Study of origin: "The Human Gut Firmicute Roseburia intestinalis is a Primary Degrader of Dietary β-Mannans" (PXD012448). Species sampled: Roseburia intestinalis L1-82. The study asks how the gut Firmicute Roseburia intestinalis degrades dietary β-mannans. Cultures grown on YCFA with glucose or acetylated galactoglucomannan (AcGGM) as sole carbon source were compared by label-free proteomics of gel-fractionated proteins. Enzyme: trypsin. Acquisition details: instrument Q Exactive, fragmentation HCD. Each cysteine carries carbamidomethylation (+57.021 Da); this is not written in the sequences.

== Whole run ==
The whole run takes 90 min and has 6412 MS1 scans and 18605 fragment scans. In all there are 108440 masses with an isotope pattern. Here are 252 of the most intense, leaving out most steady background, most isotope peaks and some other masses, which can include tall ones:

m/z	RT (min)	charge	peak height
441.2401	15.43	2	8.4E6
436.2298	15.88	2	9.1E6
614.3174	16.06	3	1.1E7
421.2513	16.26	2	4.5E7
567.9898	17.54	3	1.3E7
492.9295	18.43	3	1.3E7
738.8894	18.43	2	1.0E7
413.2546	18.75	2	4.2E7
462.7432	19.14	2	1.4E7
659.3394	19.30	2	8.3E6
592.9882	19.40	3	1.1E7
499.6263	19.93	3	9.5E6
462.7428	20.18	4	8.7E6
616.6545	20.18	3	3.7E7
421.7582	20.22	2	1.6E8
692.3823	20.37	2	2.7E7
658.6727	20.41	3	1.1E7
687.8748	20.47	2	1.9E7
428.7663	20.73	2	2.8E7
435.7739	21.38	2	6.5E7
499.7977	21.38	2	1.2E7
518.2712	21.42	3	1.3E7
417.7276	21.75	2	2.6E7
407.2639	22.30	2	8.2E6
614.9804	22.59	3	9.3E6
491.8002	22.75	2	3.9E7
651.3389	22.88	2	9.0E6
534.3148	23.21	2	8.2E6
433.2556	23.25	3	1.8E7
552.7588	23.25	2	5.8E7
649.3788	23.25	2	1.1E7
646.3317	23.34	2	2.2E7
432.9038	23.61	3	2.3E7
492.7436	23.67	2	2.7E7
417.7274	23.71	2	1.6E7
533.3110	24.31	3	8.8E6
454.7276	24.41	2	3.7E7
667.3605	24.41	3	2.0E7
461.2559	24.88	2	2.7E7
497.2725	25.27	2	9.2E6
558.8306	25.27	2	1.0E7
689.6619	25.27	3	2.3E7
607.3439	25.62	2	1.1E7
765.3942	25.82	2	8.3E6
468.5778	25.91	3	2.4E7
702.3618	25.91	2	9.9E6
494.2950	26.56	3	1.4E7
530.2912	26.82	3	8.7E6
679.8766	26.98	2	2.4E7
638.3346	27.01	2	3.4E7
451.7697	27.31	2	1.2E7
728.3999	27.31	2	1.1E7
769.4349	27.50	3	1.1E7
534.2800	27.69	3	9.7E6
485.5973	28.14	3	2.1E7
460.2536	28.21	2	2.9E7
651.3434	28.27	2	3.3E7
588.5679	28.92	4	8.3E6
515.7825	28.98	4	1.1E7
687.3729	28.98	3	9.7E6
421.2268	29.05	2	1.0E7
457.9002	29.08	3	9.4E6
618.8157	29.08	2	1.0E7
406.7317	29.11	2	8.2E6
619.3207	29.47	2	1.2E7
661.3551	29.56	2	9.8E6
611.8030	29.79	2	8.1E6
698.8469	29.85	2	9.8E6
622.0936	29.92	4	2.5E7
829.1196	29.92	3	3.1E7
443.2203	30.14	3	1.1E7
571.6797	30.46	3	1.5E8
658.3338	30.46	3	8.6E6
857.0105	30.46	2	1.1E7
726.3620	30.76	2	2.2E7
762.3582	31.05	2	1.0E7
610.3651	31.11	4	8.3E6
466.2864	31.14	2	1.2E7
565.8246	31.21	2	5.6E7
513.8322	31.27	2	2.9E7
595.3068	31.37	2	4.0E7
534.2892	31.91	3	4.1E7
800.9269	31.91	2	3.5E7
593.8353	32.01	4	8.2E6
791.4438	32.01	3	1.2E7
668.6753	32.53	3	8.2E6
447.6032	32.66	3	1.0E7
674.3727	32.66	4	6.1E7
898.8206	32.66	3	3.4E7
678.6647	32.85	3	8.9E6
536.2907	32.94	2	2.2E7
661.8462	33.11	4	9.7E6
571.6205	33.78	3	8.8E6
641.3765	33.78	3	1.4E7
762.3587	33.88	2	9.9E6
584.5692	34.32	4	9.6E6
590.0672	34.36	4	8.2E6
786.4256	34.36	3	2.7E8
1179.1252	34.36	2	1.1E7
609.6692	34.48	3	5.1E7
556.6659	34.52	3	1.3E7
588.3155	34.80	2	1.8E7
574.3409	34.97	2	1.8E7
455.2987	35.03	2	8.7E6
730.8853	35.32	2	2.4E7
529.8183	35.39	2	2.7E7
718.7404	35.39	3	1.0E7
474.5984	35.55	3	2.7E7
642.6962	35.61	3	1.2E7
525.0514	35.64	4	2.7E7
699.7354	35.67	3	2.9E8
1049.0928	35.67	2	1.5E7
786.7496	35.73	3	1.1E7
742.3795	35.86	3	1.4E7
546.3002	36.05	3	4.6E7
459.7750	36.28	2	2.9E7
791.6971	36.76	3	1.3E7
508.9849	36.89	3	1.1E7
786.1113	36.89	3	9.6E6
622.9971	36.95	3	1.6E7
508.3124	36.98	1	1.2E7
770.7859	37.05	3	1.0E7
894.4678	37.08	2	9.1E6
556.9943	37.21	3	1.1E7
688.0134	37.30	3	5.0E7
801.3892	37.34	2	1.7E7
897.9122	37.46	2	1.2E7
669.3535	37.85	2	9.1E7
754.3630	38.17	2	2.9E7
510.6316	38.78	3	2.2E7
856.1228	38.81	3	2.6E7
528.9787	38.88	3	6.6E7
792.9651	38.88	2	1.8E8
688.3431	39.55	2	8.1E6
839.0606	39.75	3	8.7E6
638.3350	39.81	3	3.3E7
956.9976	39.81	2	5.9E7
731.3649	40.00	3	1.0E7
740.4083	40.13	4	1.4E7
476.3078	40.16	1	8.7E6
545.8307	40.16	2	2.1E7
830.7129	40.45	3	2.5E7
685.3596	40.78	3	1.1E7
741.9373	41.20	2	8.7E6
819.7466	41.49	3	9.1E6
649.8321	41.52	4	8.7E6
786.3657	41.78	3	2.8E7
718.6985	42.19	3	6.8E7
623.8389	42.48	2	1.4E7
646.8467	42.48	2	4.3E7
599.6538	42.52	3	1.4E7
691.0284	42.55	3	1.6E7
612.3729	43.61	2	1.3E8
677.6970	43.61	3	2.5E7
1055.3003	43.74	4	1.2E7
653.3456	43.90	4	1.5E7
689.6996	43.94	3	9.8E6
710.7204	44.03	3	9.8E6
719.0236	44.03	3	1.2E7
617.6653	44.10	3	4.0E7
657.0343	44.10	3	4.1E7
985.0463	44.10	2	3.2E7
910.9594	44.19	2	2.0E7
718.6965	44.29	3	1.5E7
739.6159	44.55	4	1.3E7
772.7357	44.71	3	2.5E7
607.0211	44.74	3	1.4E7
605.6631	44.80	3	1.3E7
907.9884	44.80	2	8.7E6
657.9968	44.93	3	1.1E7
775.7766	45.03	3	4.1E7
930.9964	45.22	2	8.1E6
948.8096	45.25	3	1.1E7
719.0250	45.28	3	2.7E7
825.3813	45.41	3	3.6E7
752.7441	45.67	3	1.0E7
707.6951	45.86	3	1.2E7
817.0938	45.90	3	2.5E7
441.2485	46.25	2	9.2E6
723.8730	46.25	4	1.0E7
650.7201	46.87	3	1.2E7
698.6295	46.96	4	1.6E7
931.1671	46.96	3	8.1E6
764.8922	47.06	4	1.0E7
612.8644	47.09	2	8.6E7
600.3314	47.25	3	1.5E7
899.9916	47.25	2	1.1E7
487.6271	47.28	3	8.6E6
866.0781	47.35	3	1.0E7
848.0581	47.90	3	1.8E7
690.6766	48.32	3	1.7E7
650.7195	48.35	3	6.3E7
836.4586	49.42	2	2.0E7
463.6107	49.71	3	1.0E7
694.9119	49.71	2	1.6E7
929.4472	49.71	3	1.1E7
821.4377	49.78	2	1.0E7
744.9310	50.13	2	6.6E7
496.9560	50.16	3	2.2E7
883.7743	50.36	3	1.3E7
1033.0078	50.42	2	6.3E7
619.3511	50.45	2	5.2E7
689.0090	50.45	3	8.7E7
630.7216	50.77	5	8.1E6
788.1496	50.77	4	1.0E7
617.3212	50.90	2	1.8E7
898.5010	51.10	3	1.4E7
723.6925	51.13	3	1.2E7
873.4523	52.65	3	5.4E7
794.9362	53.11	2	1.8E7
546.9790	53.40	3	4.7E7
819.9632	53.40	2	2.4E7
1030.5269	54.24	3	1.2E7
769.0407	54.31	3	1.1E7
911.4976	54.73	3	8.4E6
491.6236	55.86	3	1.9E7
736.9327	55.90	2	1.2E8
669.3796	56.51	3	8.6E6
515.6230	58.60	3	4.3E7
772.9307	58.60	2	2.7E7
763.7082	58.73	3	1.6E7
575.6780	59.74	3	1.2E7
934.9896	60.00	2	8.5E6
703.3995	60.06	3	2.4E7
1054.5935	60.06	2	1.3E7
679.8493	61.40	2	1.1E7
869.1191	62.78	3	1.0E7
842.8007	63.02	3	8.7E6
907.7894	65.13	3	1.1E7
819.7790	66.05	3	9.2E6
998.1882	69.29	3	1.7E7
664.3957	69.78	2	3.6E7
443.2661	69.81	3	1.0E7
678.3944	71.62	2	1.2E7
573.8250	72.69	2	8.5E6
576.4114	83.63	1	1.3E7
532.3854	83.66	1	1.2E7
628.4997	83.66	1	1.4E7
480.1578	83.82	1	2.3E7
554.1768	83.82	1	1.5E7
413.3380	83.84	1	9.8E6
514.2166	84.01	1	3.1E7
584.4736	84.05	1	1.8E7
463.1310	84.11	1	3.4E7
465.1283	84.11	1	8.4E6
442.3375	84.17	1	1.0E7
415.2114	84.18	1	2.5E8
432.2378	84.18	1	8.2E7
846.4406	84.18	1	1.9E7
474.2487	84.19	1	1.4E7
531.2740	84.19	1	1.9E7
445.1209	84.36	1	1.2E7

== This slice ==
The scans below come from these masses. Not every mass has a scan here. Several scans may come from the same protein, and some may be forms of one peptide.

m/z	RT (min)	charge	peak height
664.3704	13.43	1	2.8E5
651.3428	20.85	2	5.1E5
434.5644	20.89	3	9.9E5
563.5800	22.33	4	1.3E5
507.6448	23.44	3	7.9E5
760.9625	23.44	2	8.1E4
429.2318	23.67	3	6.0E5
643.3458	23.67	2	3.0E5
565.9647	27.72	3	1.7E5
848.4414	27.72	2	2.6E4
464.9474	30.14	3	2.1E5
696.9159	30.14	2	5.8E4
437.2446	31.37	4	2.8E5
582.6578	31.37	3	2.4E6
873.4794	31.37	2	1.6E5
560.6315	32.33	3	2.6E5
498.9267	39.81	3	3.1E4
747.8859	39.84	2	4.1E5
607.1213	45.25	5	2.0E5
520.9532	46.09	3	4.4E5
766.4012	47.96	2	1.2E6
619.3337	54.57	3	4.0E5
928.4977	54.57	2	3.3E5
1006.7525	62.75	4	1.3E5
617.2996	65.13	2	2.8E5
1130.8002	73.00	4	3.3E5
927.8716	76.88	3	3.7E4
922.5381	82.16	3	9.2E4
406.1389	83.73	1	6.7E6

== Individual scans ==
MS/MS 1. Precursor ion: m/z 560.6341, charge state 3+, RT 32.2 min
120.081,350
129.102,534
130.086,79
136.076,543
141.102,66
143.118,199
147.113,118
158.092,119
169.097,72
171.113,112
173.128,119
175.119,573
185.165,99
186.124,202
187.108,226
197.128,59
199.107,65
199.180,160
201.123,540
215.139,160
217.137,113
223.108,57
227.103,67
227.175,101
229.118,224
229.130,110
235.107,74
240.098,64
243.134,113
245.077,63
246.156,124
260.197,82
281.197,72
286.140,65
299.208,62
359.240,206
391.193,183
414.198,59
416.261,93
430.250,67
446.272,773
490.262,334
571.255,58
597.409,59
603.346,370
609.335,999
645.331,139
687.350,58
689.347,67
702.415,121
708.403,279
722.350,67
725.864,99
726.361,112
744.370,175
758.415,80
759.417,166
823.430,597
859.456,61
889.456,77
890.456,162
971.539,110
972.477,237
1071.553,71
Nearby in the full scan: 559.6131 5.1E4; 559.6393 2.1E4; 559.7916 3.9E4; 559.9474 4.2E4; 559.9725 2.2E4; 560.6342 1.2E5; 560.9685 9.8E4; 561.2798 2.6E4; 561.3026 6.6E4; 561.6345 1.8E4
Suggested sequence: GKLMEQGIDVYSLAR
Assignment confidence: confident
Source protein: Xanthine phosphoribosyltransferase (xpt, C7GE66)
Peak identities:
m/z 136.08: imm. Y
m/z 141.10: b3-H2O(2+)
m/z 143.12: internal GI-CO
m/z 158.09: y1-NH3
m/z 169.10: b2-NH3
m/z 171.11: internal GI
m/z 173.13: internal SL-CO
m/z 175.12: y1
m/z 186.12: b2
m/z 201.12: internal SL
m/z 229.12: internal ID
m/z 229.13: y2-NH3
m/z 246.16: y2
m/z 281.20: b3-H2O
m/z 286.14: internal GID
m/z 299.21: b3
m/z 359.24: y3
m/z 414.20: internal QGID
m/z 430.25: b4
m/z 446.27: y4
m/z 609.34: y5
m/z 687.35: b6
m/z 708.40: y6
m/z 726.36: b7-H2O
m/z 744.37: b7
m/z 823.43: y7
m/z 972.48: b9
m/z 1071.55: b10
Another precursor seems to contribute: EALAM[+15.9949]GADEAVLVTDR (3+), giving y3 391.19, y4 490.26, y5 603.35, y6 702.42

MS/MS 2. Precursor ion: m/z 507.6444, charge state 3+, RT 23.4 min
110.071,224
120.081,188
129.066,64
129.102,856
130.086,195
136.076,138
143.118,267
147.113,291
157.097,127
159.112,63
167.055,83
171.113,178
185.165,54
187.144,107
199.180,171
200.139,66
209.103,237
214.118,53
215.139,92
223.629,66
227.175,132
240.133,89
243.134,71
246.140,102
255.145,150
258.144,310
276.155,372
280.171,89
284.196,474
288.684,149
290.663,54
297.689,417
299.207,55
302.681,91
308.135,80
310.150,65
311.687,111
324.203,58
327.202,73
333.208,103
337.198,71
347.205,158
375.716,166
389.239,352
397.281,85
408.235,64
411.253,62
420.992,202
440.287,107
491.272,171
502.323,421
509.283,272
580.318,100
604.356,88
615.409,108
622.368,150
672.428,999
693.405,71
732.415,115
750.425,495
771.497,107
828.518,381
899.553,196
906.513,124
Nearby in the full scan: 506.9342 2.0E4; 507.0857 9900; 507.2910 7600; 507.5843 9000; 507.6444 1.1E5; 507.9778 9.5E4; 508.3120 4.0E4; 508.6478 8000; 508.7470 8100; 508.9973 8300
Suggested sequence: KAHATIAGVGILIEK
Assignment confidence: confident
Source protein: Xanthine phosphoribosyltransferase (xpt, C7GE66)
Peak identities:
m/z 110.07: imm. H
m/z 129.07: internal AG
m/z 129.10: y1-H2O
m/z 130.09: y1-NH3
m/z 143.12: internal GI-CO
m/z 147.11: y1
m/z 157.10: internal GV
m/z 171.11: internal GI
m/z 187.14: internal TI-CO
m/z 199.18: internal IL-CO
m/z 200.14: b2
m/z 209.10: internal AH
m/z 214.12: internal GVG
m/z 215.14: internal TI
m/z 227.18: internal IL
m/z 243.13: internal IE
m/z 246.14: b5-H2O(2+)
m/z 255.15: b5(2+)
m/z 258.14: y2-H2O
m/z 276.16: y2
m/z 284.20: internal GIL
m/z 302.68: b6-H2O(2+)
m/z 310.15: internal HAT
m/z 311.69: b6(2+)
m/z 327.20: internal GVGI
m/z 337.20: b3
m/z 347.21: b7(2+)
m/z 375.72: b8(2+)
m/z 389.24: y3
m/z 397.28: internal GILI
m/z 408.24: b4
m/z 491.27: b5-H2O
m/z 502.32: y4
m/z 509.28: b5
m/z 604.36: b6-H2O
m/z 615.41: y5
m/z 622.37: b6
m/z 672.43: y6
m/z 693.41: b7
m/z 732.42: b8-H2O
m/z 750.43: b8
m/z 771.50: y7
m/z 828.52: y8
m/z 899.55: y9
m/z 906.51: b10

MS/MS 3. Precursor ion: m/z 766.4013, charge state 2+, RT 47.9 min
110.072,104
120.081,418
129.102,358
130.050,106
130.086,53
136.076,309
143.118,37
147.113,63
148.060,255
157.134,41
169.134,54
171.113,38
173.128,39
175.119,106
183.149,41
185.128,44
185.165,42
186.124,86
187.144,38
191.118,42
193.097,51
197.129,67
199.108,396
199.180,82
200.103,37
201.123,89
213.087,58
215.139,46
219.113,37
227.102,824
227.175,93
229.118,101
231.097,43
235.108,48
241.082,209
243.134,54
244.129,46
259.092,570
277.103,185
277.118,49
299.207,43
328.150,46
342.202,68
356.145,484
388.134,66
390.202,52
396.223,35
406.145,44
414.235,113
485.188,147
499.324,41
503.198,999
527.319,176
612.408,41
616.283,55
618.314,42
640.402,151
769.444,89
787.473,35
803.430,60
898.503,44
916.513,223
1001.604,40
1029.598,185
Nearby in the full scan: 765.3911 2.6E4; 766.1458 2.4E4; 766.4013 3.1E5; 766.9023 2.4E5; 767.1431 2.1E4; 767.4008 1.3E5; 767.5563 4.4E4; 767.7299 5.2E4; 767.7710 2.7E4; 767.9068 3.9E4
Suggested sequence: LGKDLIEFIPEEE
Assignment confidence: confident
Source protein: Xanthine phosphoribosyltransferase (xpt, C7GE66)
Peak identities:
m/z 120.08: imm. F
m/z 130.05: y1-H2O
m/z 143.12: a2
m/z 148.06: y1
m/z 171.11: b2
m/z 186.12: internal GK
m/z 199.11: internal PE-CO
m/z 199.18: internal LI-CO
m/z 201.12: internal DL-CO
m/z 215.14: internal IE-CO
m/z 227.10: internal PE
m/z 227.18: internal LI
m/z 229.12: internal DL
m/z 243.13: internal IE
m/z 244.13: internal KD
m/z 259.09: y2-H2O
m/z 277.10: y2
m/z 277.12: internal EF
m/z 299.21: b3
m/z 342.20: internal DLI
m/z 356.15: internal PEE
m/z 388.13: y3-H2O
m/z 390.20: internal IEF
m/z 396.22: b4-H2O
m/z 406.15: y3
m/z 414.24: b4
m/z 485.19: y4-H2O
m/z 499.32: a5
m/z 503.20: y4
m/z 527.32: b5
m/z 612.41: a6
m/z 616.28: y5
m/z 640.40: b6
m/z 769.44: b7
m/z 898.50: b8-H2O
m/z 916.51: b8
m/z 1001.60: a9
m/z 1029.60: b9

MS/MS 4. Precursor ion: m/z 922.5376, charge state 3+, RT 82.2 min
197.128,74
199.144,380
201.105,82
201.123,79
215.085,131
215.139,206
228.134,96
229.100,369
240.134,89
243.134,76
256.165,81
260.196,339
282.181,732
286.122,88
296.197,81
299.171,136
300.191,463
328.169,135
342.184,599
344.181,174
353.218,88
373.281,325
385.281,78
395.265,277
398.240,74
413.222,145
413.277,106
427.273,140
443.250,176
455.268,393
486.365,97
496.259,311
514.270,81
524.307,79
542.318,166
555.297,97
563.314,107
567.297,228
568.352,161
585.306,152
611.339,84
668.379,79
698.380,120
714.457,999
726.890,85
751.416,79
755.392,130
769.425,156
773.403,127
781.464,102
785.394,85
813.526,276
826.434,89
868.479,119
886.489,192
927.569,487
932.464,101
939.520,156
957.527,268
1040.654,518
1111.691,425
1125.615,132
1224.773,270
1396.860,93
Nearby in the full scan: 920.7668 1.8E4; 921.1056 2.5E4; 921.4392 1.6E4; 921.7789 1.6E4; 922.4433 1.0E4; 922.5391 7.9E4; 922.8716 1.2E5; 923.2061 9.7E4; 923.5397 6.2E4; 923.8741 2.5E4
Suggested sequence: VVTIESSGIAPALMTALALNVPMIILK
Assignment confidence: confident
Source protein: Xanthine phosphoribosyltransferase (xpt, C7GE66)
Peak identities:
m/z 197.13: internal VP
m/z 199.14: b2
m/z 201.11: internal PM-CO
m/z 201.12: internal VT
m/z 215.14: internal TI
m/z 228.13: internal LN
m/z 229.10: internal PM
m/z 240.13: internal APA
m/z 243.13: internal IE
m/z 256.17: internal ALA
m/z 260.20: y2
m/z 282.18: b3-H2O
m/z 299.17: internal ALN
m/z 300.19: b3
m/z 328.17: internal VPM
m/z 342.18: internal PMI
m/z 344.18: internal TIE
m/z 353.22: internal IAPA
m/z 373.28: y3
m/z 385.28: a4
m/z 395.27: b4-H2O
m/z 398.24: internal ALNV
m/z 413.22: internal PALM
m/z 413.28: b4
m/z 443.25: internal VTIE
m/z 455.27: internal PMII
m/z 486.37: y4
m/z 514.27: internal PALMT
m/z 524.31: b5-H2O
m/z 542.32: b5
m/z 568.35: internal PMIIL
m/z 585.31: internal PALMTA
m/z 611.34: b6-H2O
m/z 714.46: y6
m/z 755.39: b8-H2O
m/z 773.40: b8
m/z 813.53: y7
m/z 868.48: b9-H2O
m/z 886.49: b9
m/z 927.57: y8
m/z 939.52: b10-H2O
m/z 957.53: b10
m/z 1040.65: y9
m/z 1111.69: y10
m/z 1125.62: b12
m/z 1224.77: y11
m/z 1396.86: y13

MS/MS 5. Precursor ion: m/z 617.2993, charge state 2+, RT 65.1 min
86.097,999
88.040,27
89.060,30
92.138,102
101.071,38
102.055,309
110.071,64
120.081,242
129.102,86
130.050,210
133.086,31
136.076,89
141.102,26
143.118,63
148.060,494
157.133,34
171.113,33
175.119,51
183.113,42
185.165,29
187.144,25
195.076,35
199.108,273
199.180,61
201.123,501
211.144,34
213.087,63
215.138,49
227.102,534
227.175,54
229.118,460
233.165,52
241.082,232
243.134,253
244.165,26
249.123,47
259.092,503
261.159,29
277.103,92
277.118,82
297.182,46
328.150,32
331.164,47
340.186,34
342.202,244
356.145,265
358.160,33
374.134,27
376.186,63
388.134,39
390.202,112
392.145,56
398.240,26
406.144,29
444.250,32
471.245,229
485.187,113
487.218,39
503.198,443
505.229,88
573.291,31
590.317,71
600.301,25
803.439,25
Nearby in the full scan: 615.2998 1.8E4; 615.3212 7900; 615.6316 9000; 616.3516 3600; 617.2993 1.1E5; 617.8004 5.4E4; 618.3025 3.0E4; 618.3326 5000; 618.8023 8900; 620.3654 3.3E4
Compared with scan 3, this peptide measures about 298.20 Da lighter. Shared peaks include that scan's y1, y2, y3 and y4. Shifted by that mass: scan 3's b5 to 229.12 (b2 here), b6 to 342.20 (b3 here), b7 to 471.25 (b4 here).
Suggested sequence: DLIEFIPEEE
Assignment confidence: confident
Source protein: Xanthine phosphoribosyltransferase (xpt, C7GE66)
Peak identities:
m/z 86.10: imm. L/I
m/z 88.04: a1
m/z 102.06: imm. E
m/z 120.08: imm. F
m/z 130.05: y1-H2O
m/z 148.06: y1
m/z 199.11: internal PE-CO
m/z 199.18: internal LI-CO
m/z 201.12: a2
m/z 211.14: internal IP
m/z 215.14: internal IE-CO
m/z 227.10: internal PE
m/z 227.18: internal LI
m/z 229.12: b2
m/z 233.17: internal FI-CO
m/z 243.13: internal IE
m/z 249.12: internal EF-CO
m/z 259.09: y2-H2O
m/z 261.16: internal FI
m/z 277.10: y2
m/z 277.12: internal EF
m/z 340.19: internal IPE
m/z 342.20: b3
m/z 356.15: internal PEE
m/z 388.13: y3-H2O
m/z 390.20: internal IEF
m/z 406.14: y3
m/z 471.25: b4
m/z 485.19: y4-H2O
m/z 503.20: y4
m/z 600.30: b5-H2O

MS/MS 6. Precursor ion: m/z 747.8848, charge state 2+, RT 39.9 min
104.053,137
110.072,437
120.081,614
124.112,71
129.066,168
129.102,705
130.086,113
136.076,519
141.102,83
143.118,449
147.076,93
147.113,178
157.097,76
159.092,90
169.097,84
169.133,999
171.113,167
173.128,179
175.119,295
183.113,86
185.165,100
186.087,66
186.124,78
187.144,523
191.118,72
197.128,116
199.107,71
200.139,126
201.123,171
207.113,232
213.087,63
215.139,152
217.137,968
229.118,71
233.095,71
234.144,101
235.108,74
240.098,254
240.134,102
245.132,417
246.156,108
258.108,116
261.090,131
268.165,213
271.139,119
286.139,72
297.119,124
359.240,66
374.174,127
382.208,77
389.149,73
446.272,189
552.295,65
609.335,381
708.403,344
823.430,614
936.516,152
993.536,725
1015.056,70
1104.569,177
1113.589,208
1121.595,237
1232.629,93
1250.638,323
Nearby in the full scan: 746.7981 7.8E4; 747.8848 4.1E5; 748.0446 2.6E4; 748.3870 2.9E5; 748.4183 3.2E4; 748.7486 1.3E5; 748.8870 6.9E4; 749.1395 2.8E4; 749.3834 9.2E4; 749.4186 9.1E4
Compared with scan 1, the neutral mass is about 185.13 Da lighter. Shared peaks include scan 1's y1, y2, y3, y4, y5, y6 and y7. Moved by the same mass: scan 1's b4 to 245.13 (b2 here).
Suggested sequence: LMEQGIDVYSLAR
Assignment confidence: confident
Source protein: Xanthine phosphoribosyltransferase (xpt, C7GE66)
Peak identities:
m/z 104.05: imm. M
m/z 136.08: imm. Y
m/z 143.12: internal GI-CO
m/z 171.11: internal GI
m/z 173.13: internal SL-CO
m/z 175.12: y1
m/z 183.11: internal SL-H2O
m/z 186.09: internal QG
m/z 201.12: internal SL
m/z 217.14: a2
m/z 229.12: internal ID
m/z 233.10: internal ME-CO
m/z 240.10: internal EQ-H2O
m/z 245.13: b2
m/z 246.16: y2
m/z 258.11: internal EQ
m/z 261.09: internal ME
m/z 286.14: internal GID
m/z 359.24: y3
m/z 374.17: b3
m/z 389.15: internal MEQ
m/z 446.27: y4
m/z 552.30: y10-H2O(2+)
m/z 609.34: y5
m/z 708.40: y6
m/z 823.43: y7
m/z 936.52: y8
m/z 993.54: y9
m/z 1104.57: y10-NH3
m/z 1121.60: y10
m/z 1232.63: y11-H2O
m/z 1250.64: y11

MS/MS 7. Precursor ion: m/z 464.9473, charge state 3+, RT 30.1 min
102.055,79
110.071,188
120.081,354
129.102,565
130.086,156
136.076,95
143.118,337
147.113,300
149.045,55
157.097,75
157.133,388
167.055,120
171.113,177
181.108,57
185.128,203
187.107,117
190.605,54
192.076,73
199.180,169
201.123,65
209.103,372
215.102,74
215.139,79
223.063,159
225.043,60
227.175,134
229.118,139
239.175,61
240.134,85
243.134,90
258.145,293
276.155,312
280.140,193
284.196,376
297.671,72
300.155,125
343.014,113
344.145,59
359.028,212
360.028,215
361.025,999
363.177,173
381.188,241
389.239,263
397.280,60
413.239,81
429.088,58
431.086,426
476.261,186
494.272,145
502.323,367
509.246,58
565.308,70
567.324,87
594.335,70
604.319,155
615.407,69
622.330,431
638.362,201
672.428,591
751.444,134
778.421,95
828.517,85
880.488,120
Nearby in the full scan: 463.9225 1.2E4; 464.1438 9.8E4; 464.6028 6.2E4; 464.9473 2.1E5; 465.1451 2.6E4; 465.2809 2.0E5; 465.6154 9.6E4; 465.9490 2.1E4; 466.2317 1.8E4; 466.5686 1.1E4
Relative to scan 2, the neutral mass is about 128.09 Da lighter. Recurring here: scan 2's y1, y2, y3, y4, y5, y6 and y8. Moved by the same mass: scan 2's b3 to 209.10 (b2 here), b4 to 280.14 (b3 here), b5 to 381.19 (b4 here), b6 to 494.27 (b5 here), b7 to 565.31 (b6 here).
Suggested sequence: AHATIAGVGILIEK
Assignment confidence: confident
Source protein: Xanthine phosphoribosyltransferase (xpt, C7GE66)
Peak identities:
m/z 102.06: imm. E
m/z 110.07: imm. H
m/z 129.10: y1-H2O
m/z 130.09: y1-NH3
m/z 147.11: y1
m/z 181.11: a2
m/z 209.10: b2
m/z 258.15: y2-H2O
m/z 276.16: y2
m/z 280.14: b3
m/z 284.20: internal GIL
m/z 363.18: b4-H2O
m/z 381.19: b4
m/z 389.24: y3
m/z 397.28: internal GILI
m/z 476.26: b5-H2O
m/z 494.27: b5
m/z 502.32: y4
m/z 565.31: b6
m/z 594.34: a7
m/z 604.32: b7-H2O
m/z 615.41: y5
m/z 622.33: b7
m/z 672.43: y6
m/z 778.42: b9
m/z 828.52: y8

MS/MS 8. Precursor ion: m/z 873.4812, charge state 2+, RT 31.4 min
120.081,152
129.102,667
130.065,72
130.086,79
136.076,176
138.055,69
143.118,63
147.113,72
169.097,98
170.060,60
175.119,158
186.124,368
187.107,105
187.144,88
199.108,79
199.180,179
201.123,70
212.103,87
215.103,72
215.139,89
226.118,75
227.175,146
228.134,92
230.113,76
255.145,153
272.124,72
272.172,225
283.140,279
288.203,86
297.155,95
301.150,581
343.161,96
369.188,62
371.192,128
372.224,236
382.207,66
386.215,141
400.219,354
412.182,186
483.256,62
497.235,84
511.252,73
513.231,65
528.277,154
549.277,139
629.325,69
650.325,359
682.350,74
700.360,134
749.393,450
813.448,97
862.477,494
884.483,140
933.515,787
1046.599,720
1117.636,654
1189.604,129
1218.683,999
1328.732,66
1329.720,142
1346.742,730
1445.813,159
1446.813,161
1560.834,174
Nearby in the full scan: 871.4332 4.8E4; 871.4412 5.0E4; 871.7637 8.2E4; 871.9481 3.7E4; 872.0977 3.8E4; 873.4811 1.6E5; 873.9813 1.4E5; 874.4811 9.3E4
Suggested sequence: GKDVQTALAIVTYNPR
Assignment confidence: confident
Source protein: Large ribosomal subunit protein uL22 (rplV, C7GD00)
Peak identities:
m/z 136.08: imm. Y
m/z 169.10: b2-NH3
m/z 175.12: y1
m/z 186.12: b2
m/z 187.11: internal DV-CO
m/z 201.12: internal VT
m/z 212.10: internal NP
m/z 215.10: internal DV
m/z 228.13: internal VQ
m/z 230.11: internal QT
m/z 255.15: y2-NH3
m/z 272.17: y2
m/z 283.14: b3-H2O
m/z 301.15: b3
m/z 343.16: internal DVQ
m/z 369.19: y3-NH3
m/z 372.22: a4
m/z 382.21: b4-H2O
m/z 386.22: y3
m/z 400.22: b4
m/z 511.25: b5-NH3
m/z 528.28: b5
m/z 549.28: y4
m/z 629.33: b6
m/z 650.33: y5
m/z 682.35: b7-H2O
m/z 700.36: b7
m/z 749.39: y6
m/z 813.45: b8
m/z 862.48: y7
m/z 884.48: b9
m/z 933.52: y8
m/z 1046.60: y9
m/z 1117.64: y10
m/z 1218.68: y11
m/z 1328.73: y12-H2O
m/z 1329.72: y12-NH3
m/z 1346.74: y12
m/z 1445.81: y13
m/z 1446.81: y13+i
m/z 1560.83: y14

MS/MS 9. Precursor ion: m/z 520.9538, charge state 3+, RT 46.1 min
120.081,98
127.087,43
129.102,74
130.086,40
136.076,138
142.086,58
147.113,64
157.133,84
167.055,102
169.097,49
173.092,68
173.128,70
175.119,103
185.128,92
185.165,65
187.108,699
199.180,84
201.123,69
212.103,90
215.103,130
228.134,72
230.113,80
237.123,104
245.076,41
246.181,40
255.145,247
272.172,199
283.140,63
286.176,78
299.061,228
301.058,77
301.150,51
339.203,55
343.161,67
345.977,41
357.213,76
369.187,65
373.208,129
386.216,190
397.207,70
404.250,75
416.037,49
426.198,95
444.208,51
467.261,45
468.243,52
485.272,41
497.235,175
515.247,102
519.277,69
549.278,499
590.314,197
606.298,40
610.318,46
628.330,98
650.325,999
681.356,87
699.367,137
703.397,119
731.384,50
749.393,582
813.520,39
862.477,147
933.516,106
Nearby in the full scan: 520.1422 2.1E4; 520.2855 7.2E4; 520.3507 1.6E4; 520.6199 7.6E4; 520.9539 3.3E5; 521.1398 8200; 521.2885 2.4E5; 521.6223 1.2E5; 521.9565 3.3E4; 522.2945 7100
Relative to scan 8, this peptide measures about 185.11 Da lighter. Recurring here: that scan's y1, y2, y3, y4, y5, y6, y7 and y8. Moved by the same mass: that scan's b5 to 343.16 (b3 here), b6 to 444.21 (b4 here), b7 to 515.25 (b5 here), b8 to 628.33 (b6 here), b9 to 699.37 (b7 here).
Suggested sequence: DVQTALAIVTYNPR
Assignment confidence: confident
Source protein: Large ribosomal subunit protein uL22 (rplV, C7GD00)
Peak identities:
m/z 136.08: imm. Y
m/z 157.13: internal AL-CO
m/z 173.09: internal TA
m/z 173.13: internal VT-CO
m/z 175.12: y1
m/z 185.13: internal AL
m/z 187.11: a2
m/z 201.12: internal VT
m/z 212.10: internal NP
m/z 215.10: b2
m/z 230.11: internal QT
m/z 255.15: y2-NH3
m/z 272.17: y2
m/z 283.14: internal QTA-H2O
m/z 286.18: internal TAL
m/z 301.15: internal QTA
m/z 343.16: b3
m/z 357.21: internal TALA
m/z 369.19: y3-NH3
m/z 386.22: y3
m/z 426.20: b4-H2O
m/z 444.21: b4
m/z 467.26: y8(2+)
m/z 497.24: b5-H2O
m/z 515.25: b5
m/z 549.28: y4
m/z 610.32: b6-H2O
m/z 628.33: b6
m/z 650.33: y5
m/z 681.36: b7-H2O
m/z 699.37: b7
m/z 731.38: y6-H2O
m/z 749.39: y6
m/z 862.48: y7
m/z 933.52: y8
Another precursor seems to contribute: LNSAIDELLADGTVK (3+), giving y1 147.11, b2 228.13, y2 246.18, y4 404.25, y5 519.28, y6 590.31, y7 703.40

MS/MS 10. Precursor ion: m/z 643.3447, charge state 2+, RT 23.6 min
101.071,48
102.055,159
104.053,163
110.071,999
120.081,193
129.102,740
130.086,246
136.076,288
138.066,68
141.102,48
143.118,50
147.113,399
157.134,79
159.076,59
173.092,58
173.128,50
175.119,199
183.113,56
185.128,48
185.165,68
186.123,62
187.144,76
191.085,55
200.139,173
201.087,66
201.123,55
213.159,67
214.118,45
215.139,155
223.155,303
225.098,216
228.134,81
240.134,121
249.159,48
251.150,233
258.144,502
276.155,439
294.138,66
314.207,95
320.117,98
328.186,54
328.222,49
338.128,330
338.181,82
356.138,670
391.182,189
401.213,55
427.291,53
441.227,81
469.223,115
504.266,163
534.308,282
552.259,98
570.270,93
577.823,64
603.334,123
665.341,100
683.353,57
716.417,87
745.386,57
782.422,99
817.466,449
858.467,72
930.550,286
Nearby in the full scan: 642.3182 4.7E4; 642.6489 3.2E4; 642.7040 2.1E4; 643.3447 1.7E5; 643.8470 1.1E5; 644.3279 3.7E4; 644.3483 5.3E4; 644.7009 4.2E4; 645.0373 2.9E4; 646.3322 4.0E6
Suggested sequence: MSHITIVLDEK
Assignment confidence: confident
Source protein: Large ribosomal subunit protein uL22 (rplV, C7GD00)
Peak identities:
m/z 102.06: imm. E
m/z 104.05: imm. M
m/z 110.07: imm. H
m/z 129.10: y1-H2O
m/z 130.09: y1-NH3
m/z 147.11: y1
m/z 185.17: internal IV-CO
m/z 187.14: internal IT-CO
m/z 191.09: a2
m/z 213.16: internal IV
m/z 215.14: internal IT
m/z 223.16: internal HI-CO
m/z 225.10: internal SH
m/z 251.15: internal HI
m/z 258.14: y2-H2O
m/z 276.16: y2
m/z 314.21: internal TIV
m/z 328.19: internal VLD
m/z 328.22: internal ITI
m/z 338.13: b3-H2O
m/z 338.18: internal SHI
m/z 356.14: b3
m/z 391.18: y3
m/z 427.29: internal ITIV
m/z 441.23: a4
m/z 469.22: b4
m/z 504.27: y4
m/z 534.31: y9(2+)
m/z 552.26: b5-H2O
m/z 570.27: b5
m/z 577.82: y10(2+)
m/z 603.33: y5
m/z 665.34: b6-H2O
m/z 683.35: b6
m/z 716.42: y6
m/z 782.42: b7
m/z 817.47: y7
m/z 930.55: y8

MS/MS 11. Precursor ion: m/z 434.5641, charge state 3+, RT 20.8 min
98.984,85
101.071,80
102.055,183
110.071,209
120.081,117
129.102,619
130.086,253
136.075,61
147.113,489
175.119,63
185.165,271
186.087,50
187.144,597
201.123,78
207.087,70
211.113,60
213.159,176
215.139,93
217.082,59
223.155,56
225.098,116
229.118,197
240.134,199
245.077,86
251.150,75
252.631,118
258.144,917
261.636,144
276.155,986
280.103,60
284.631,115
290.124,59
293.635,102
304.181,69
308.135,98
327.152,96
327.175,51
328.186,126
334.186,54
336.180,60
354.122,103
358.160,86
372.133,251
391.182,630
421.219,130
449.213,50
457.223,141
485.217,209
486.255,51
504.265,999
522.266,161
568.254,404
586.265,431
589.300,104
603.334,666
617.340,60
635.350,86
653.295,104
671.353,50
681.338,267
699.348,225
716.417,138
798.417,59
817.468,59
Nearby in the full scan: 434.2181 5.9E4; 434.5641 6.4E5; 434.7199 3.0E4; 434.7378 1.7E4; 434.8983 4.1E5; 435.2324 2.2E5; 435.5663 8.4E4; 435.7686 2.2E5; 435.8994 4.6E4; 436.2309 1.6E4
Relative to scan 10, this peptide measures about 16.00 Da heavier. Recurring here: scan 10's y1, y2, y3, y4, y5, y6 and y7. Moved by the same mass: scan 10's b3 to 372.13, b4 to 485.22, b5 to 586.27, b6 to 699.35, b7 to 798.42.
Suggested sequence: M[+15.9949]SHITIVLDEK
Assignment confidence: confident
Source protein: Large ribosomal subunit protein uL22 (rplV, C7GD00)
Peak identities:
m/z 102.06: imm. E
m/z 110.07: imm. H
m/z 129.10: y1-H2O
m/z 130.09: y1-NH3
m/z 147.11: y1
m/z 185.17: internal IV-CO
m/z 187.14: internal IT-CO
m/z 201.12: internal LD-CO
m/z 207.09: internal SH-H2O
m/z 213.16: internal IV
m/z 215.14: internal IT
m/z 217.08: internal DE-CO
m/z 223.16: internal HI-CO
m/z 225.10: internal SH
m/z 229.12: internal LD
m/z 245.08: internal DE
m/z 251.15: internal HI
m/z 258.14: y2-H2O
m/z 276.16: y2
m/z 284.63: b5-H2O(2+)
m/z 293.64: b5(2+)
m/z 308.14: b3-CH4SO
m/z 328.19: internal VLD
m/z 354.12: b3-H2O
m/z 358.16: internal LDE
m/z 372.13: b3
m/z 391.18: y3
m/z 421.22: b4-CH4SO
m/z 457.22: a4
m/z 485.22: b4
m/z 486.26: y4-H2O
m/z 504.27: y4
m/z 522.27: b5-CH4SO
m/z 568.25: b5-H2O
m/z 586.27: b5
m/z 603.33: y5
m/z 635.35: b6-CH4SO
m/z 671.35: a6
m/z 681.34: b6-H2O
m/z 699.35: b6
m/z 716.42: y6
m/z 798.42: b7
m/z 817.47: y7

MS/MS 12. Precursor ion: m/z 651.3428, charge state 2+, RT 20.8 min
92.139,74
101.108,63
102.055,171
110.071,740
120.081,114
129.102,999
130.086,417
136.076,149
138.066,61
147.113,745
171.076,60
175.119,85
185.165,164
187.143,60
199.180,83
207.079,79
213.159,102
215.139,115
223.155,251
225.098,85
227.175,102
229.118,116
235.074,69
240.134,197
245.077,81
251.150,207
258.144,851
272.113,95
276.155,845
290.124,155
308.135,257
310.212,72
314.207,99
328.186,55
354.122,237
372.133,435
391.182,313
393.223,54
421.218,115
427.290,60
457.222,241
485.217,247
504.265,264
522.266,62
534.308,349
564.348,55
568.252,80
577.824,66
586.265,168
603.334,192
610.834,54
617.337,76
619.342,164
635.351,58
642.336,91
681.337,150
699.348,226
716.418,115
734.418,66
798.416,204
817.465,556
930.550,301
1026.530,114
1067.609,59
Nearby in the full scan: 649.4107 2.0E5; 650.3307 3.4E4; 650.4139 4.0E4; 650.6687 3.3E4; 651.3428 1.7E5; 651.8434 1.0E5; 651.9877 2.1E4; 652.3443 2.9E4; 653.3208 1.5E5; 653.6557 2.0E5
Same neutral mass as scan 11, at another charge and at about the same time. Shared peaks include that scan's b7, y1, y2, y3, y4, y5, y6 and y7.
Suggested sequence: M[+15.9949]SHITIVLDEK
Assignment confidence: confident
Source protein: Large ribosomal subunit protein uL22 (rplV, C7GD00)
Peak identities:
m/z 101.11: imm. K
m/z 102.06: imm. E
m/z 110.07: imm. H
m/z 129.10: y1-H2O
m/z 130.09: y1-NH3
m/z 147.11: y1
m/z 171.08: b2-CH4SO
m/z 185.17: internal IV-CO
m/z 187.14: internal IT-CO
m/z 207.08: a2
m/z 213.16: internal IV
m/z 215.14: internal IT
m/z 223.16: internal HI-CO
m/z 225.10: internal SH
m/z 229.12: internal LD
m/z 235.07: b2
m/z 245.08: internal DE
m/z 251.15: internal HI
m/z 258.14: y2-H2O
m/z 276.16: y2
m/z 308.14: b3-CH4SO
m/z 314.21: internal TIV
m/z 328.19: internal VLD
m/z 354.12: b3-H2O
m/z 372.13: b3
m/z 391.18: y3
m/z 421.22: b4-CH4SO
m/z 427.29: internal ITIV
m/z 457.22: a4
m/z 485.22: b4
m/z 504.27: y4
m/z 522.27: b5-CH4SO
m/z 534.31: y9(2+)
m/z 568.25: b5-H2O
m/z 577.82: y10(2+)
m/z 586.27: b5
m/z 603.33: y5
m/z 619.34: precursor-CH4SO(2+)
m/z 635.35: b6-CH4SO
m/z 642.34: precursor-H2O(2+)
m/z 681.34: b6-H2O
m/z 699.35: b6
m/z 716.42: y6
m/z 734.42: b7-CH4SO
m/z 798.42: b7
m/z 817.47: y7
m/z 930.55: y8
m/z 1026.53: b9
m/z 1067.61: y9

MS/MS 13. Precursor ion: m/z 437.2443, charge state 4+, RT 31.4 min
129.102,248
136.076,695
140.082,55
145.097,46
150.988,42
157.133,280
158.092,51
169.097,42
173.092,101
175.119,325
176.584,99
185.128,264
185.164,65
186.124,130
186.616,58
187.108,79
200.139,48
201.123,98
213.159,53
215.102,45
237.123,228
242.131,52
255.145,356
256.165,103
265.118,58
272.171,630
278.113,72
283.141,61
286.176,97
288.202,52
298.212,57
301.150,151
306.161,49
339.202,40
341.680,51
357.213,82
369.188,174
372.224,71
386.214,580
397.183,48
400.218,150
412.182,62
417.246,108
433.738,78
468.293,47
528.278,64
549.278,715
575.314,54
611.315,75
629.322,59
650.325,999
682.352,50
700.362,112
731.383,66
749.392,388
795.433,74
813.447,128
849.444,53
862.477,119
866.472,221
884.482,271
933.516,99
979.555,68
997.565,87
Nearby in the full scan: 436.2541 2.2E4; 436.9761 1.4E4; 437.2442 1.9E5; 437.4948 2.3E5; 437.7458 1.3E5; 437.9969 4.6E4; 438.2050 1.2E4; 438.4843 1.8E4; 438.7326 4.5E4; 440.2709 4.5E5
Same neutral mass as scan 8, at another charge and at about the same time. Recurring here: that scan's y1, y2, y3, y4, y5, y6, y7 and y8.
Suggested sequence: GKDVQTALAIVTYNPR
Assignment confidence: confident
Source protein: Large ribosomal subunit protein uL22 (rplV, C7GD00)
Peak identities:
m/z 136.08: imm. Y
m/z 145.10: internal TA-CO
m/z 157.13: internal AL-CO
m/z 158.09: y1-NH3
m/z 169.10: b2-NH3
m/z 173.09: internal TA
m/z 175.12: y1
m/z 185.13: internal AL
m/z 185.16: internal IV-CO
m/z 186.12: b2
m/z 187.11: internal DV-CO
m/z 201.12: internal VT
m/z 213.16: internal IV
m/z 215.10: internal DV
m/z 237.12: internal TY-CO
m/z 255.15: y2-NH3
m/z 256.17: internal ALA
m/z 265.12: internal TY
m/z 272.17: y2
m/z 278.11: internal YN
m/z 283.14: b3-H2O
m/z 286.18: internal TAL
m/z 298.21: internal LAI
m/z 301.15: b3
m/z 306.16: b6-H2O(2+)
m/z 341.68: b7-H2O(2+)
m/z 357.21: internal TALA
m/z 369.19: y3-NH3
m/z 372.22: a4
m/z 386.21: y3
m/z 400.22: b4
m/z 433.74: b9-H2O(2+)
m/z 528.28: b5
m/z 549.28: y4
m/z 611.32: b6-H2O
m/z 629.32: b6
m/z 650.33: y5
m/z 682.35: b7-H2O
m/z 700.36: b7
m/z 731.38: y6-H2O
m/z 749.39: y6
m/z 795.43: b8-H2O
m/z 813.45: b8
m/z 862.48: y7
m/z 866.47: b9-H2O
m/z 884.48: b9
m/z 933.52: y8
m/z 979.56: b10-H2O
m/z 997.57: b10

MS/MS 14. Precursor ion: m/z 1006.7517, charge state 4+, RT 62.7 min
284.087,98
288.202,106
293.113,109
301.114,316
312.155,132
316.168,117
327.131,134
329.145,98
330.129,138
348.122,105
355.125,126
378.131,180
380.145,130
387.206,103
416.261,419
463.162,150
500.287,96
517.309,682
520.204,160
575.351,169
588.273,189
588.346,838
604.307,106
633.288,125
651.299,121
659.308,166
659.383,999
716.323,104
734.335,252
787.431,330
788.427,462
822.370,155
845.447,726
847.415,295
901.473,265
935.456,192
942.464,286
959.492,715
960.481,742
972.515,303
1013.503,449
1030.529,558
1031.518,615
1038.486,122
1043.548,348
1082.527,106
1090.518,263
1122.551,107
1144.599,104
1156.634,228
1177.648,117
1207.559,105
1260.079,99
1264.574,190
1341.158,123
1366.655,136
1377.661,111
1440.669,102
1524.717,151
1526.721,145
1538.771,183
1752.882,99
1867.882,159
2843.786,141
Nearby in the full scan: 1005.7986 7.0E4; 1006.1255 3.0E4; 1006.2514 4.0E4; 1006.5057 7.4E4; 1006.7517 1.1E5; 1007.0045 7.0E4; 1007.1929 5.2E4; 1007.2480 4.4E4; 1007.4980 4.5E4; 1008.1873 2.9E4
Suggested sequence: GTSYELTLSQQFINENDHVLIVDDFLAN[+0.9840]GEAATGAIR as its M+1 isotope
Assignment confidence: possible
Not ruled out: GTSYELTLSQQFINENDHVLIVDDFLANGEAATGAIR as its M+2 isotope (unlikely); GTSYELTLSQQFIN[+0.9840]ENDHVLIVDDFLANGEAATGAIR as its M+1 isotope (unlikely)
A deamidated peptide is hard to tell from a heavier isotope of the unmodified one.
Source protein: Xanthine phosphoribosyltransferase (xpt, C7GE66), if the peptide is right
Peak identities for the leading candidate:
m/z 288.20: y2
m/z 293.11: internal YE
m/z 329.15: internal GEAA
m/z 330.13: internal VDD
m/z 378.13: internal DDF
m/z 380.15: internal SYE
m/z 416.26: y4
m/z 500.29: y5-NH3
m/z 517.31: y5
m/z 520.20: b5-H2O
m/z 588.35: y6
m/z 633.29: b6-H2O
m/z 651.30: b6
m/z 659.38: y7
m/z 734.34: b7-H2O
m/z 788.43: y8
m/z 845.45: y9
m/z 847.42: b8-H2O
m/z 942.46: y10-H2O
m/z 960.48: y10
m/z 1013.50: y11-H2O
m/z 1031.52: y11
m/z 1144.60: y12
m/z 1366.66: b24(2+)

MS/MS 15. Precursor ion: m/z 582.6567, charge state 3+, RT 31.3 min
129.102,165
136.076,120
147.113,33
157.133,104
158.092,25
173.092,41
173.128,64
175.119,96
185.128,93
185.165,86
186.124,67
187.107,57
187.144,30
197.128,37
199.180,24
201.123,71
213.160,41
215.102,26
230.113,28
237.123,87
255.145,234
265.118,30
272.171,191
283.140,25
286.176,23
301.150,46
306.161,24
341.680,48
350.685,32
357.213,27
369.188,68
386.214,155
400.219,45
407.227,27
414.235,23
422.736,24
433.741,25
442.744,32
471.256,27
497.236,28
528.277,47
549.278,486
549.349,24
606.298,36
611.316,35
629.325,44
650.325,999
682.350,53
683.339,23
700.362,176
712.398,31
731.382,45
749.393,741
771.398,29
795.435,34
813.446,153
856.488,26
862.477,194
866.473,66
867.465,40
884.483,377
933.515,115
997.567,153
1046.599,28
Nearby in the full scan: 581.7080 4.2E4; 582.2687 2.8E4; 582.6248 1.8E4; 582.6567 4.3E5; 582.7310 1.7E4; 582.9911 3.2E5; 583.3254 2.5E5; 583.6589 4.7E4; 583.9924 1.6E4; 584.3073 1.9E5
The same neutral mass as scan 13, at another charge and at about the same time. Recurring here: scan 13's y1, y2, y3, y4, y5, y6, y7 and y8.
Suggested sequence: GKDVQTALAIVTYNPR
Assignment confidence: confident
Source protein: Large ribosomal subunit protein uL22 (rplV, C7GD00)
Peak identities:
m/z 136.08: imm. Y
m/z 157.13: internal AL-CO
m/z 158.09: y1-NH3
m/z 173.09: internal TA
m/z 173.13: internal VT-CO
m/z 175.12: y1
m/z 185.13: internal AL
m/z 185.17: internal IV-CO
m/z 186.12: b2
m/z 187.11: internal DV-CO
m/z 201.12: internal VT
m/z 213.16: internal IV
m/z 215.10: internal DV
m/z 230.11: internal QT
m/z 237.12: internal TY-CO
m/z 255.15: y2-NH3
m/z 265.12: internal TY
m/z 272.17: y2
m/z 283.14: b3-H2O
m/z 286.18: internal TAL
m/z 301.15: b3
m/z 306.16: b6-H2O(2+)
m/z 341.68: b7-H2O(2+)
m/z 350.69: b7(2+)
m/z 357.21: internal TALA
m/z 369.19: y3-NH3
m/z 386.21: y3
m/z 400.22: b4
m/z 407.23: b8(2+)
m/z 414.24: internal QTAL
m/z 422.74: y7-H2O(2+)
m/z 433.74: b9-H2O(2+)
m/z 442.74: b9(2+)
m/z 471.26: internal KDVQ
m/z 528.28: b5
m/z 549.28: y4
m/z 611.32: b6-H2O
m/z 629.33: b6
m/z 650.33: y5
m/z 682.35: b7-H2O
m/z 683.34: b7-NH3
m/z 700.36: b7
m/z 731.38: y6-H2O
m/z 749.39: y6
m/z 795.44: b8-H2O
m/z 813.45: b8
m/z 856.49: a9
m/z 862.48: y7
m/z 866.47: b9-H2O
m/z 884.48: b9
m/z 933.52: y8
m/z 997.57: b10
m/z 1046.60: y9

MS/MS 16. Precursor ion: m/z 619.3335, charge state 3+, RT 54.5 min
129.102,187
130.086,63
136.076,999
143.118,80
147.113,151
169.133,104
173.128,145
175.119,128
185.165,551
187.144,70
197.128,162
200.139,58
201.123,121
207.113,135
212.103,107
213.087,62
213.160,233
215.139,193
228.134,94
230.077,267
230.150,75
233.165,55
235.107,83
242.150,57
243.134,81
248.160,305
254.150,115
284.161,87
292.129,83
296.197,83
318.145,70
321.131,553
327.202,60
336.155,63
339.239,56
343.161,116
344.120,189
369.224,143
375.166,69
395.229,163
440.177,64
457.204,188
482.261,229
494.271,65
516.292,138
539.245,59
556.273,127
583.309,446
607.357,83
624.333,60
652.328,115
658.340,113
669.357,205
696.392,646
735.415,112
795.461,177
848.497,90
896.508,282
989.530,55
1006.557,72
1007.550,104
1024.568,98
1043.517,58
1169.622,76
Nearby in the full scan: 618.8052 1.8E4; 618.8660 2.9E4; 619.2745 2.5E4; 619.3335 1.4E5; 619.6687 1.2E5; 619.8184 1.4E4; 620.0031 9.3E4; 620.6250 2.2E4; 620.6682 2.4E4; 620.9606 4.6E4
Suggested sequence: VLNDNLYQTVITSFTK
Assignment confidence: confident
Source protein: Xanthine phosphoribosyltransferase (xpt, C7GE66)
Peak identities:
m/z 129.10: y1-H2O
m/z 130.09: y1-NH3
m/z 136.08: imm. Y
m/z 147.11: y1
m/z 173.13: internal TV-CO
m/z 185.17: a2
m/z 187.14: internal IT-CO
m/z 197.13: internal IT-H2O
m/z 200.14: internal LN-CO
m/z 201.12: internal TV
m/z 207.11: internal SF-CO
m/z 213.16: b2
m/z 215.14: internal IT
m/z 228.13: internal LN
m/z 230.08: internal ND
m/z 230.15: y2-H2O
m/z 235.11: internal SF
m/z 248.16: y2
m/z 292.13: internal YQ
m/z 318.15: internal TSF-H2O
m/z 327.20: b3
m/z 336.16: internal TSF
m/z 343.16: internal LND
m/z 344.12: internal NDN
m/z 395.23: y3
m/z 457.20: internal LNDN
m/z 482.26: y4
m/z 539.25: b5-NH3
m/z 556.27: b5
m/z 583.31: y5
m/z 652.33: b6-NH3
m/z 669.36: b6
m/z 696.39: y6
m/z 795.46: y7
m/z 896.51: y8
m/z 1006.56: y9-H2O
m/z 1024.57: y9
m/z 1043.52: b9-H2O
m/z 1169.62: y10-H2O

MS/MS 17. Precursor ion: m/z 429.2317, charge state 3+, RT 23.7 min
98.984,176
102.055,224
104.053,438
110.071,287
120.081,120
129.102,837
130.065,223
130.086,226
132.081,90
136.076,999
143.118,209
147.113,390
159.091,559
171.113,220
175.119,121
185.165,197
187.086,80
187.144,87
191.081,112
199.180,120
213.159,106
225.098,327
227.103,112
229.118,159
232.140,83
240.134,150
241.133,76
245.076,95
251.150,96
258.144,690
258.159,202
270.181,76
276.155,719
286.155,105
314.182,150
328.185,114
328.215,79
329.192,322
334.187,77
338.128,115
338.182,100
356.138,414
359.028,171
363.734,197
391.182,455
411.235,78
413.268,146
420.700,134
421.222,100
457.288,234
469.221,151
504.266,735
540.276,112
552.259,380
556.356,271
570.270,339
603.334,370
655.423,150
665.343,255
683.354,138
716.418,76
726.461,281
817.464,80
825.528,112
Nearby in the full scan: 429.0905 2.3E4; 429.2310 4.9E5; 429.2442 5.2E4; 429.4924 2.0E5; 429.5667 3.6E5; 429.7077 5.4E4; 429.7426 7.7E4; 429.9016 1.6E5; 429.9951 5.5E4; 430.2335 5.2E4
Same neutral mass as scan 10, in a different charge state and at about the same time. Shared peaks include scan 10's b6, y1, y2, y3, y4, y5, y6 and y7.
Suggested sequence: MSHITIVLDEK
Assignment confidence: confident
Source protein: Large ribosomal subunit protein uL22 (rplV, C7GD00)
Peak identities:
m/z 102.06: imm. E
m/z 104.05: imm. M
m/z 110.07: imm. H
m/z 129.10: y1-H2O
m/z 130.09: y1-NH3
m/z 147.11: y1
m/z 185.17: internal IV-CO
m/z 187.09: y3-H2O(2+)
m/z 213.16: internal IV
m/z 225.10: internal SH
m/z 229.12: internal LD
m/z 245.08: internal DE
m/z 251.15: internal HI
m/z 258.14: y2-H2O
m/z 276.16: y2
m/z 328.19: internal VLD
m/z 338.13: b3-H2O
m/z 338.18: internal SHI
m/z 356.14: b3
m/z 391.18: y3
m/z 469.22: b4
m/z 504.27: y4
m/z 552.26: b5-H2O
m/z 570.27: b5
m/z 603.33: y5
m/z 665.34: b6-H2O
m/z 683.35: b6
m/z 716.42: y6
m/z 817.46: y7

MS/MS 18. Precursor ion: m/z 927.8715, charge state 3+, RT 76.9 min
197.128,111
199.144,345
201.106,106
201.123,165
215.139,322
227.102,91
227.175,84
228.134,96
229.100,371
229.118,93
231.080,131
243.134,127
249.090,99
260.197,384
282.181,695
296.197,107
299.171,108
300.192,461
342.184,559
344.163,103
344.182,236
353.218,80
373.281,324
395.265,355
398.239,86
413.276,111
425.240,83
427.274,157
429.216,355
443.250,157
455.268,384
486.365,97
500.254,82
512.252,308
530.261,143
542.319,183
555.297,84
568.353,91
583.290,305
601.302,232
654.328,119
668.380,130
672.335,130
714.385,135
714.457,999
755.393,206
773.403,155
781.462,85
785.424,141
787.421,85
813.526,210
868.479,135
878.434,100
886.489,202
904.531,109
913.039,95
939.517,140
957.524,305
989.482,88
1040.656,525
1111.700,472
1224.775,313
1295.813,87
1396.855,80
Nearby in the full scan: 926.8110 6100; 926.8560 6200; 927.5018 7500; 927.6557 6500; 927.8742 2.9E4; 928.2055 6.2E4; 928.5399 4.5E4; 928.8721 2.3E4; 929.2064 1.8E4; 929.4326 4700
Compared with scan 4, the neutral mass is about 16.00 Da heavier. Shared peaks include that scan's y3, y4, y6, y7, y9, y10, y11 and y13.
Suggested sequence: VVTIESSGIAPALM[+15.9949]TALALNVPMIILK
Assignment confidence: confident
Source protein: Xanthine phosphoribosyltransferase (xpt, C7GE66)
Peak identities:
m/z 197.13: internal VP
m/z 199.14: b2
m/z 201.11: internal PM-CO
m/z 201.12: internal VT
m/z 215.14: internal TI
m/z 227.18: internal II
m/z 228.13: internal LN
m/z 229.10: internal PM
m/z 231.08: internal M[+15.9949]T-H2O
m/z 243.13: internal IE
m/z 249.09: internal M[+15.9949]T
m/z 260.20: y2
m/z 282.18: b3-H2O
m/z 299.17: internal ALN
m/z 300.19: b3
m/z 342.18: internal PMI
m/z 344.18: internal TIE
m/z 353.22: internal IAPA
m/z 373.28: y3
m/z 395.27: b4-H2O
m/z 398.24: internal ALNV
m/z 413.28: b4
m/z 429.22: internal PALM[+15.9949]
m/z 443.25: internal VTIE
m/z 455.27: internal PMII
m/z 486.37: y4
m/z 530.26: internal PALM[+15.9949]T
m/z 542.32: b5
m/z 568.35: internal PMIIL
m/z 601.30: internal PALM[+15.9949]TA
m/z 714.46: y6
m/z 755.39: b8-H2O
m/z 773.40: b8
m/z 813.53: y7
m/z 868.48: b9-H2O
m/z 886.49: b9
m/z 904.53: y17-NH3(2+)
m/z 913.04: y17(2+)
m/z 939.52: b10-H2O
m/z 957.52: b10
m/z 1040.66: y9
m/z 1111.70: y10
m/z 1224.78: y11
m/z 1295.81: y12
m/z 1396.86: y13

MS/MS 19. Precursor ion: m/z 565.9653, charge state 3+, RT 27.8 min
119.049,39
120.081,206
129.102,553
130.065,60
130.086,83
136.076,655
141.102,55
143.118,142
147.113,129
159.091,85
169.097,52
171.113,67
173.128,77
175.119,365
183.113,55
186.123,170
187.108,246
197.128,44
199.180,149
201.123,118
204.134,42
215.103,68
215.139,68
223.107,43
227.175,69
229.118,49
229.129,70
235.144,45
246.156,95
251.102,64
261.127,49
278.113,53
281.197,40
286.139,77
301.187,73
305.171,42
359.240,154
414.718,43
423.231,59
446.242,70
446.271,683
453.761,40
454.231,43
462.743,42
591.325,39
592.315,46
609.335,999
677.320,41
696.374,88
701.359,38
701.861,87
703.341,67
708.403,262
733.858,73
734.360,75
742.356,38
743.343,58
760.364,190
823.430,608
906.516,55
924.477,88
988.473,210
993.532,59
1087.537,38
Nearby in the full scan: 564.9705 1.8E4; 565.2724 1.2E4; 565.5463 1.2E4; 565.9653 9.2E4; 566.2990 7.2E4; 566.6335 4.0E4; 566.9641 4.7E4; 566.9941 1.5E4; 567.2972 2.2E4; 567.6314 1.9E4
Relative to scan 1, this peptide measures about 15.99 Da heavier. The peaks in common include scan 1's b2, y1, y2, y3, y4, y5, y6 and y7. Shifted by that mass: that scan's b4 to 446.24, b6 to 703.34, b7 to 760.36, b9 to 988.47, b10 to 1087.54.
Suggested sequence: GKLM[+15.9949]EQGIDVYSLAR
Assignment confidence: confident
Source protein: Xanthine phosphoribosyltransferase (xpt, C7GE66)
Peak identities:
m/z 136.08: imm. Y
m/z 141.10: b3-H2O(2+)
m/z 143.12: internal GI-CO
m/z 169.10: b2-NH3
m/z 171.11: internal GI
m/z 173.13: internal SL-CO
m/z 175.12: y1
m/z 183.11: internal SL-H2O
m/z 186.12: b2
m/z 187.11: internal DV-CO
m/z 201.12: internal SL
m/z 215.10: internal DV
m/z 223.11: internal YS-CO
m/z 229.12: internal ID
m/z 229.13: y2-NH3
m/z 246.16: y2
m/z 251.10: internal YS
m/z 261.13: internal LM[+15.9949]
m/z 281.20: b3-H2O
m/z 286.14: internal GID
m/z 305.17: y5(2+)
m/z 359.24: y3
m/z 446.24: b4
m/z 446.27: y4
m/z 591.33: y5-H2O
m/z 609.34: y5
m/z 703.34: b6
m/z 708.40: y6
m/z 742.36: b7-H2O
m/z 743.34: b7-NH3
m/z 760.36: b7
m/z 823.43: y7
m/z 924.48: b9-CH4SO
m/z 988.47: b9
m/z 993.53: y9
m/z 1087.54: b10

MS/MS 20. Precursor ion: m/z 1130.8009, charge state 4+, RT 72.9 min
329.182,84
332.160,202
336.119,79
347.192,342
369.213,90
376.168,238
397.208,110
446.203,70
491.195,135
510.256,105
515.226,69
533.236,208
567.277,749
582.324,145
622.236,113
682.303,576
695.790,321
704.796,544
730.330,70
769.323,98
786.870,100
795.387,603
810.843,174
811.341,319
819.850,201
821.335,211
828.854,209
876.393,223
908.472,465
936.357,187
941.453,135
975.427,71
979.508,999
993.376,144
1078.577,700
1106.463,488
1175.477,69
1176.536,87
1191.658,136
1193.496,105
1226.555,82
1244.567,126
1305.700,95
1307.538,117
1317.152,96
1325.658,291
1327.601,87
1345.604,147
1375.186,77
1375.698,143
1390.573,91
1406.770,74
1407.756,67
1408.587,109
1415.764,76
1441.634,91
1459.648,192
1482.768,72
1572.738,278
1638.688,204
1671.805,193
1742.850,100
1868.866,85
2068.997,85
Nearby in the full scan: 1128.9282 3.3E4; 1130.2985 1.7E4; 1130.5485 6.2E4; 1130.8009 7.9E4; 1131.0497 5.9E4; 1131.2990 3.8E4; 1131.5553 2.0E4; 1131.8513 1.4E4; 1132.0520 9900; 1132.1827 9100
Suggested sequence: none found

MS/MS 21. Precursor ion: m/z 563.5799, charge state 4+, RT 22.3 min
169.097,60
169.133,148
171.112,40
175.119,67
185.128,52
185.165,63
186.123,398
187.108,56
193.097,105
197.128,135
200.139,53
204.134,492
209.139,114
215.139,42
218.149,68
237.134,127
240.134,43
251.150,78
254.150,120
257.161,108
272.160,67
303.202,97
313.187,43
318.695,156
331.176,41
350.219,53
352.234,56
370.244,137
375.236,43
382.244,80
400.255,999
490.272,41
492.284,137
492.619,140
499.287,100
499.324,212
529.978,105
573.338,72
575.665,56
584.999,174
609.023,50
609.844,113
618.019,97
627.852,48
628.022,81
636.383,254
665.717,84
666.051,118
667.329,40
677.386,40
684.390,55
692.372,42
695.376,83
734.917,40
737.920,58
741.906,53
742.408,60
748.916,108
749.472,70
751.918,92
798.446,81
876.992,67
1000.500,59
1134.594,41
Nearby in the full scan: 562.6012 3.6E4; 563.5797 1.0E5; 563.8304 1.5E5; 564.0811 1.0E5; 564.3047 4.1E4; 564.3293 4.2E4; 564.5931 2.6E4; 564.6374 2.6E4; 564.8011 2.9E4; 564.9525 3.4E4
Suggested sequence: none found

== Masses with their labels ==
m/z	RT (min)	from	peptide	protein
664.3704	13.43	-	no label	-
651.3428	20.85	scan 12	M[+15.9949]SHITIVLDEK	rplV
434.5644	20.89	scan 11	M[+15.9949]SHITIVLDEK	rplV
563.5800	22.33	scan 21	no label	-
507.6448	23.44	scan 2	KAHATIAGVGILIEK	xpt
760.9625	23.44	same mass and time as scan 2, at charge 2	KAHATIAGVGILIEK	xpt
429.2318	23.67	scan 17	MSHITIVLDEK	rplV
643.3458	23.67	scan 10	MSHITIVLDEK	rplV
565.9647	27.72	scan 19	GKLM[+15.9949]EQGIDVYSLAR	xpt
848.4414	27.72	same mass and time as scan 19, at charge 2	GKLM[+15.9949]EQGIDVYSLAR	xpt
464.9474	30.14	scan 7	AHATIAGVGILIEK	xpt
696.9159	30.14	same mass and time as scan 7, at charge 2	AHATIAGVGILIEK	xpt
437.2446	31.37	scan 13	GKDVQTALAIVTYNPR	rplV
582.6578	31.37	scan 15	GKDVQTALAIVTYNPR	rplV
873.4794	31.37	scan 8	GKDVQTALAIVTYNPR	rplV
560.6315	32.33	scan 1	GKLMEQGIDVYSLAR	xpt
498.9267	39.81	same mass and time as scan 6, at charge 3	LMEQGIDVYSLAR	xpt
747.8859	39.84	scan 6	LMEQGIDVYSLAR	xpt
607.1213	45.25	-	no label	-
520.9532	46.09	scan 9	DVQTALAIVTYNPR	rplV
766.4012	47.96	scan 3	LGKDLIEFIPEEE	xpt
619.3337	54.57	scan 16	VLNDNLYQTVITSFTK	xpt
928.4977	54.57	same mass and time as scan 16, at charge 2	VLNDNLYQTVITSFTK	xpt
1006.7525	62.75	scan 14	GTSYELTLSQQFINENDHVLIVDDFLAN[+0.9840]GEAATGAIR as its M+1 isotope (only a guess)	xpt, if the peptide is right
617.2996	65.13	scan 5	DLIEFIPEEE	xpt
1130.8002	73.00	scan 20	no label	-
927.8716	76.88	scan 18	VVTIESSGIAPALM[+15.9949]TALALNVPMIILK	xpt
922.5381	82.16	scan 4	VVTIESSGIAPALMTALALNVPMIILK	xpt
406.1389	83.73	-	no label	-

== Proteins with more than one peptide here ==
- Scans 1, 2, 3, 4, 5, 6, 7, 16, 18 and 19: 8 peptides of Xanthine phosphoribosyltransferase (xpt, C7GE66). These scans cover residues 57-83, 89-104, 145-159, 166-180 and 184-196 of its 196 residues. Scan 14 may belong here too.
- Scans 8, 9, 10, 11, 12, 13, 15 and 17: 3 peptides of Large ribosomal subunit protein uL22 (rplV, C7GD00). These scans cover residues 44-59 and 118-128 of its 128 residues.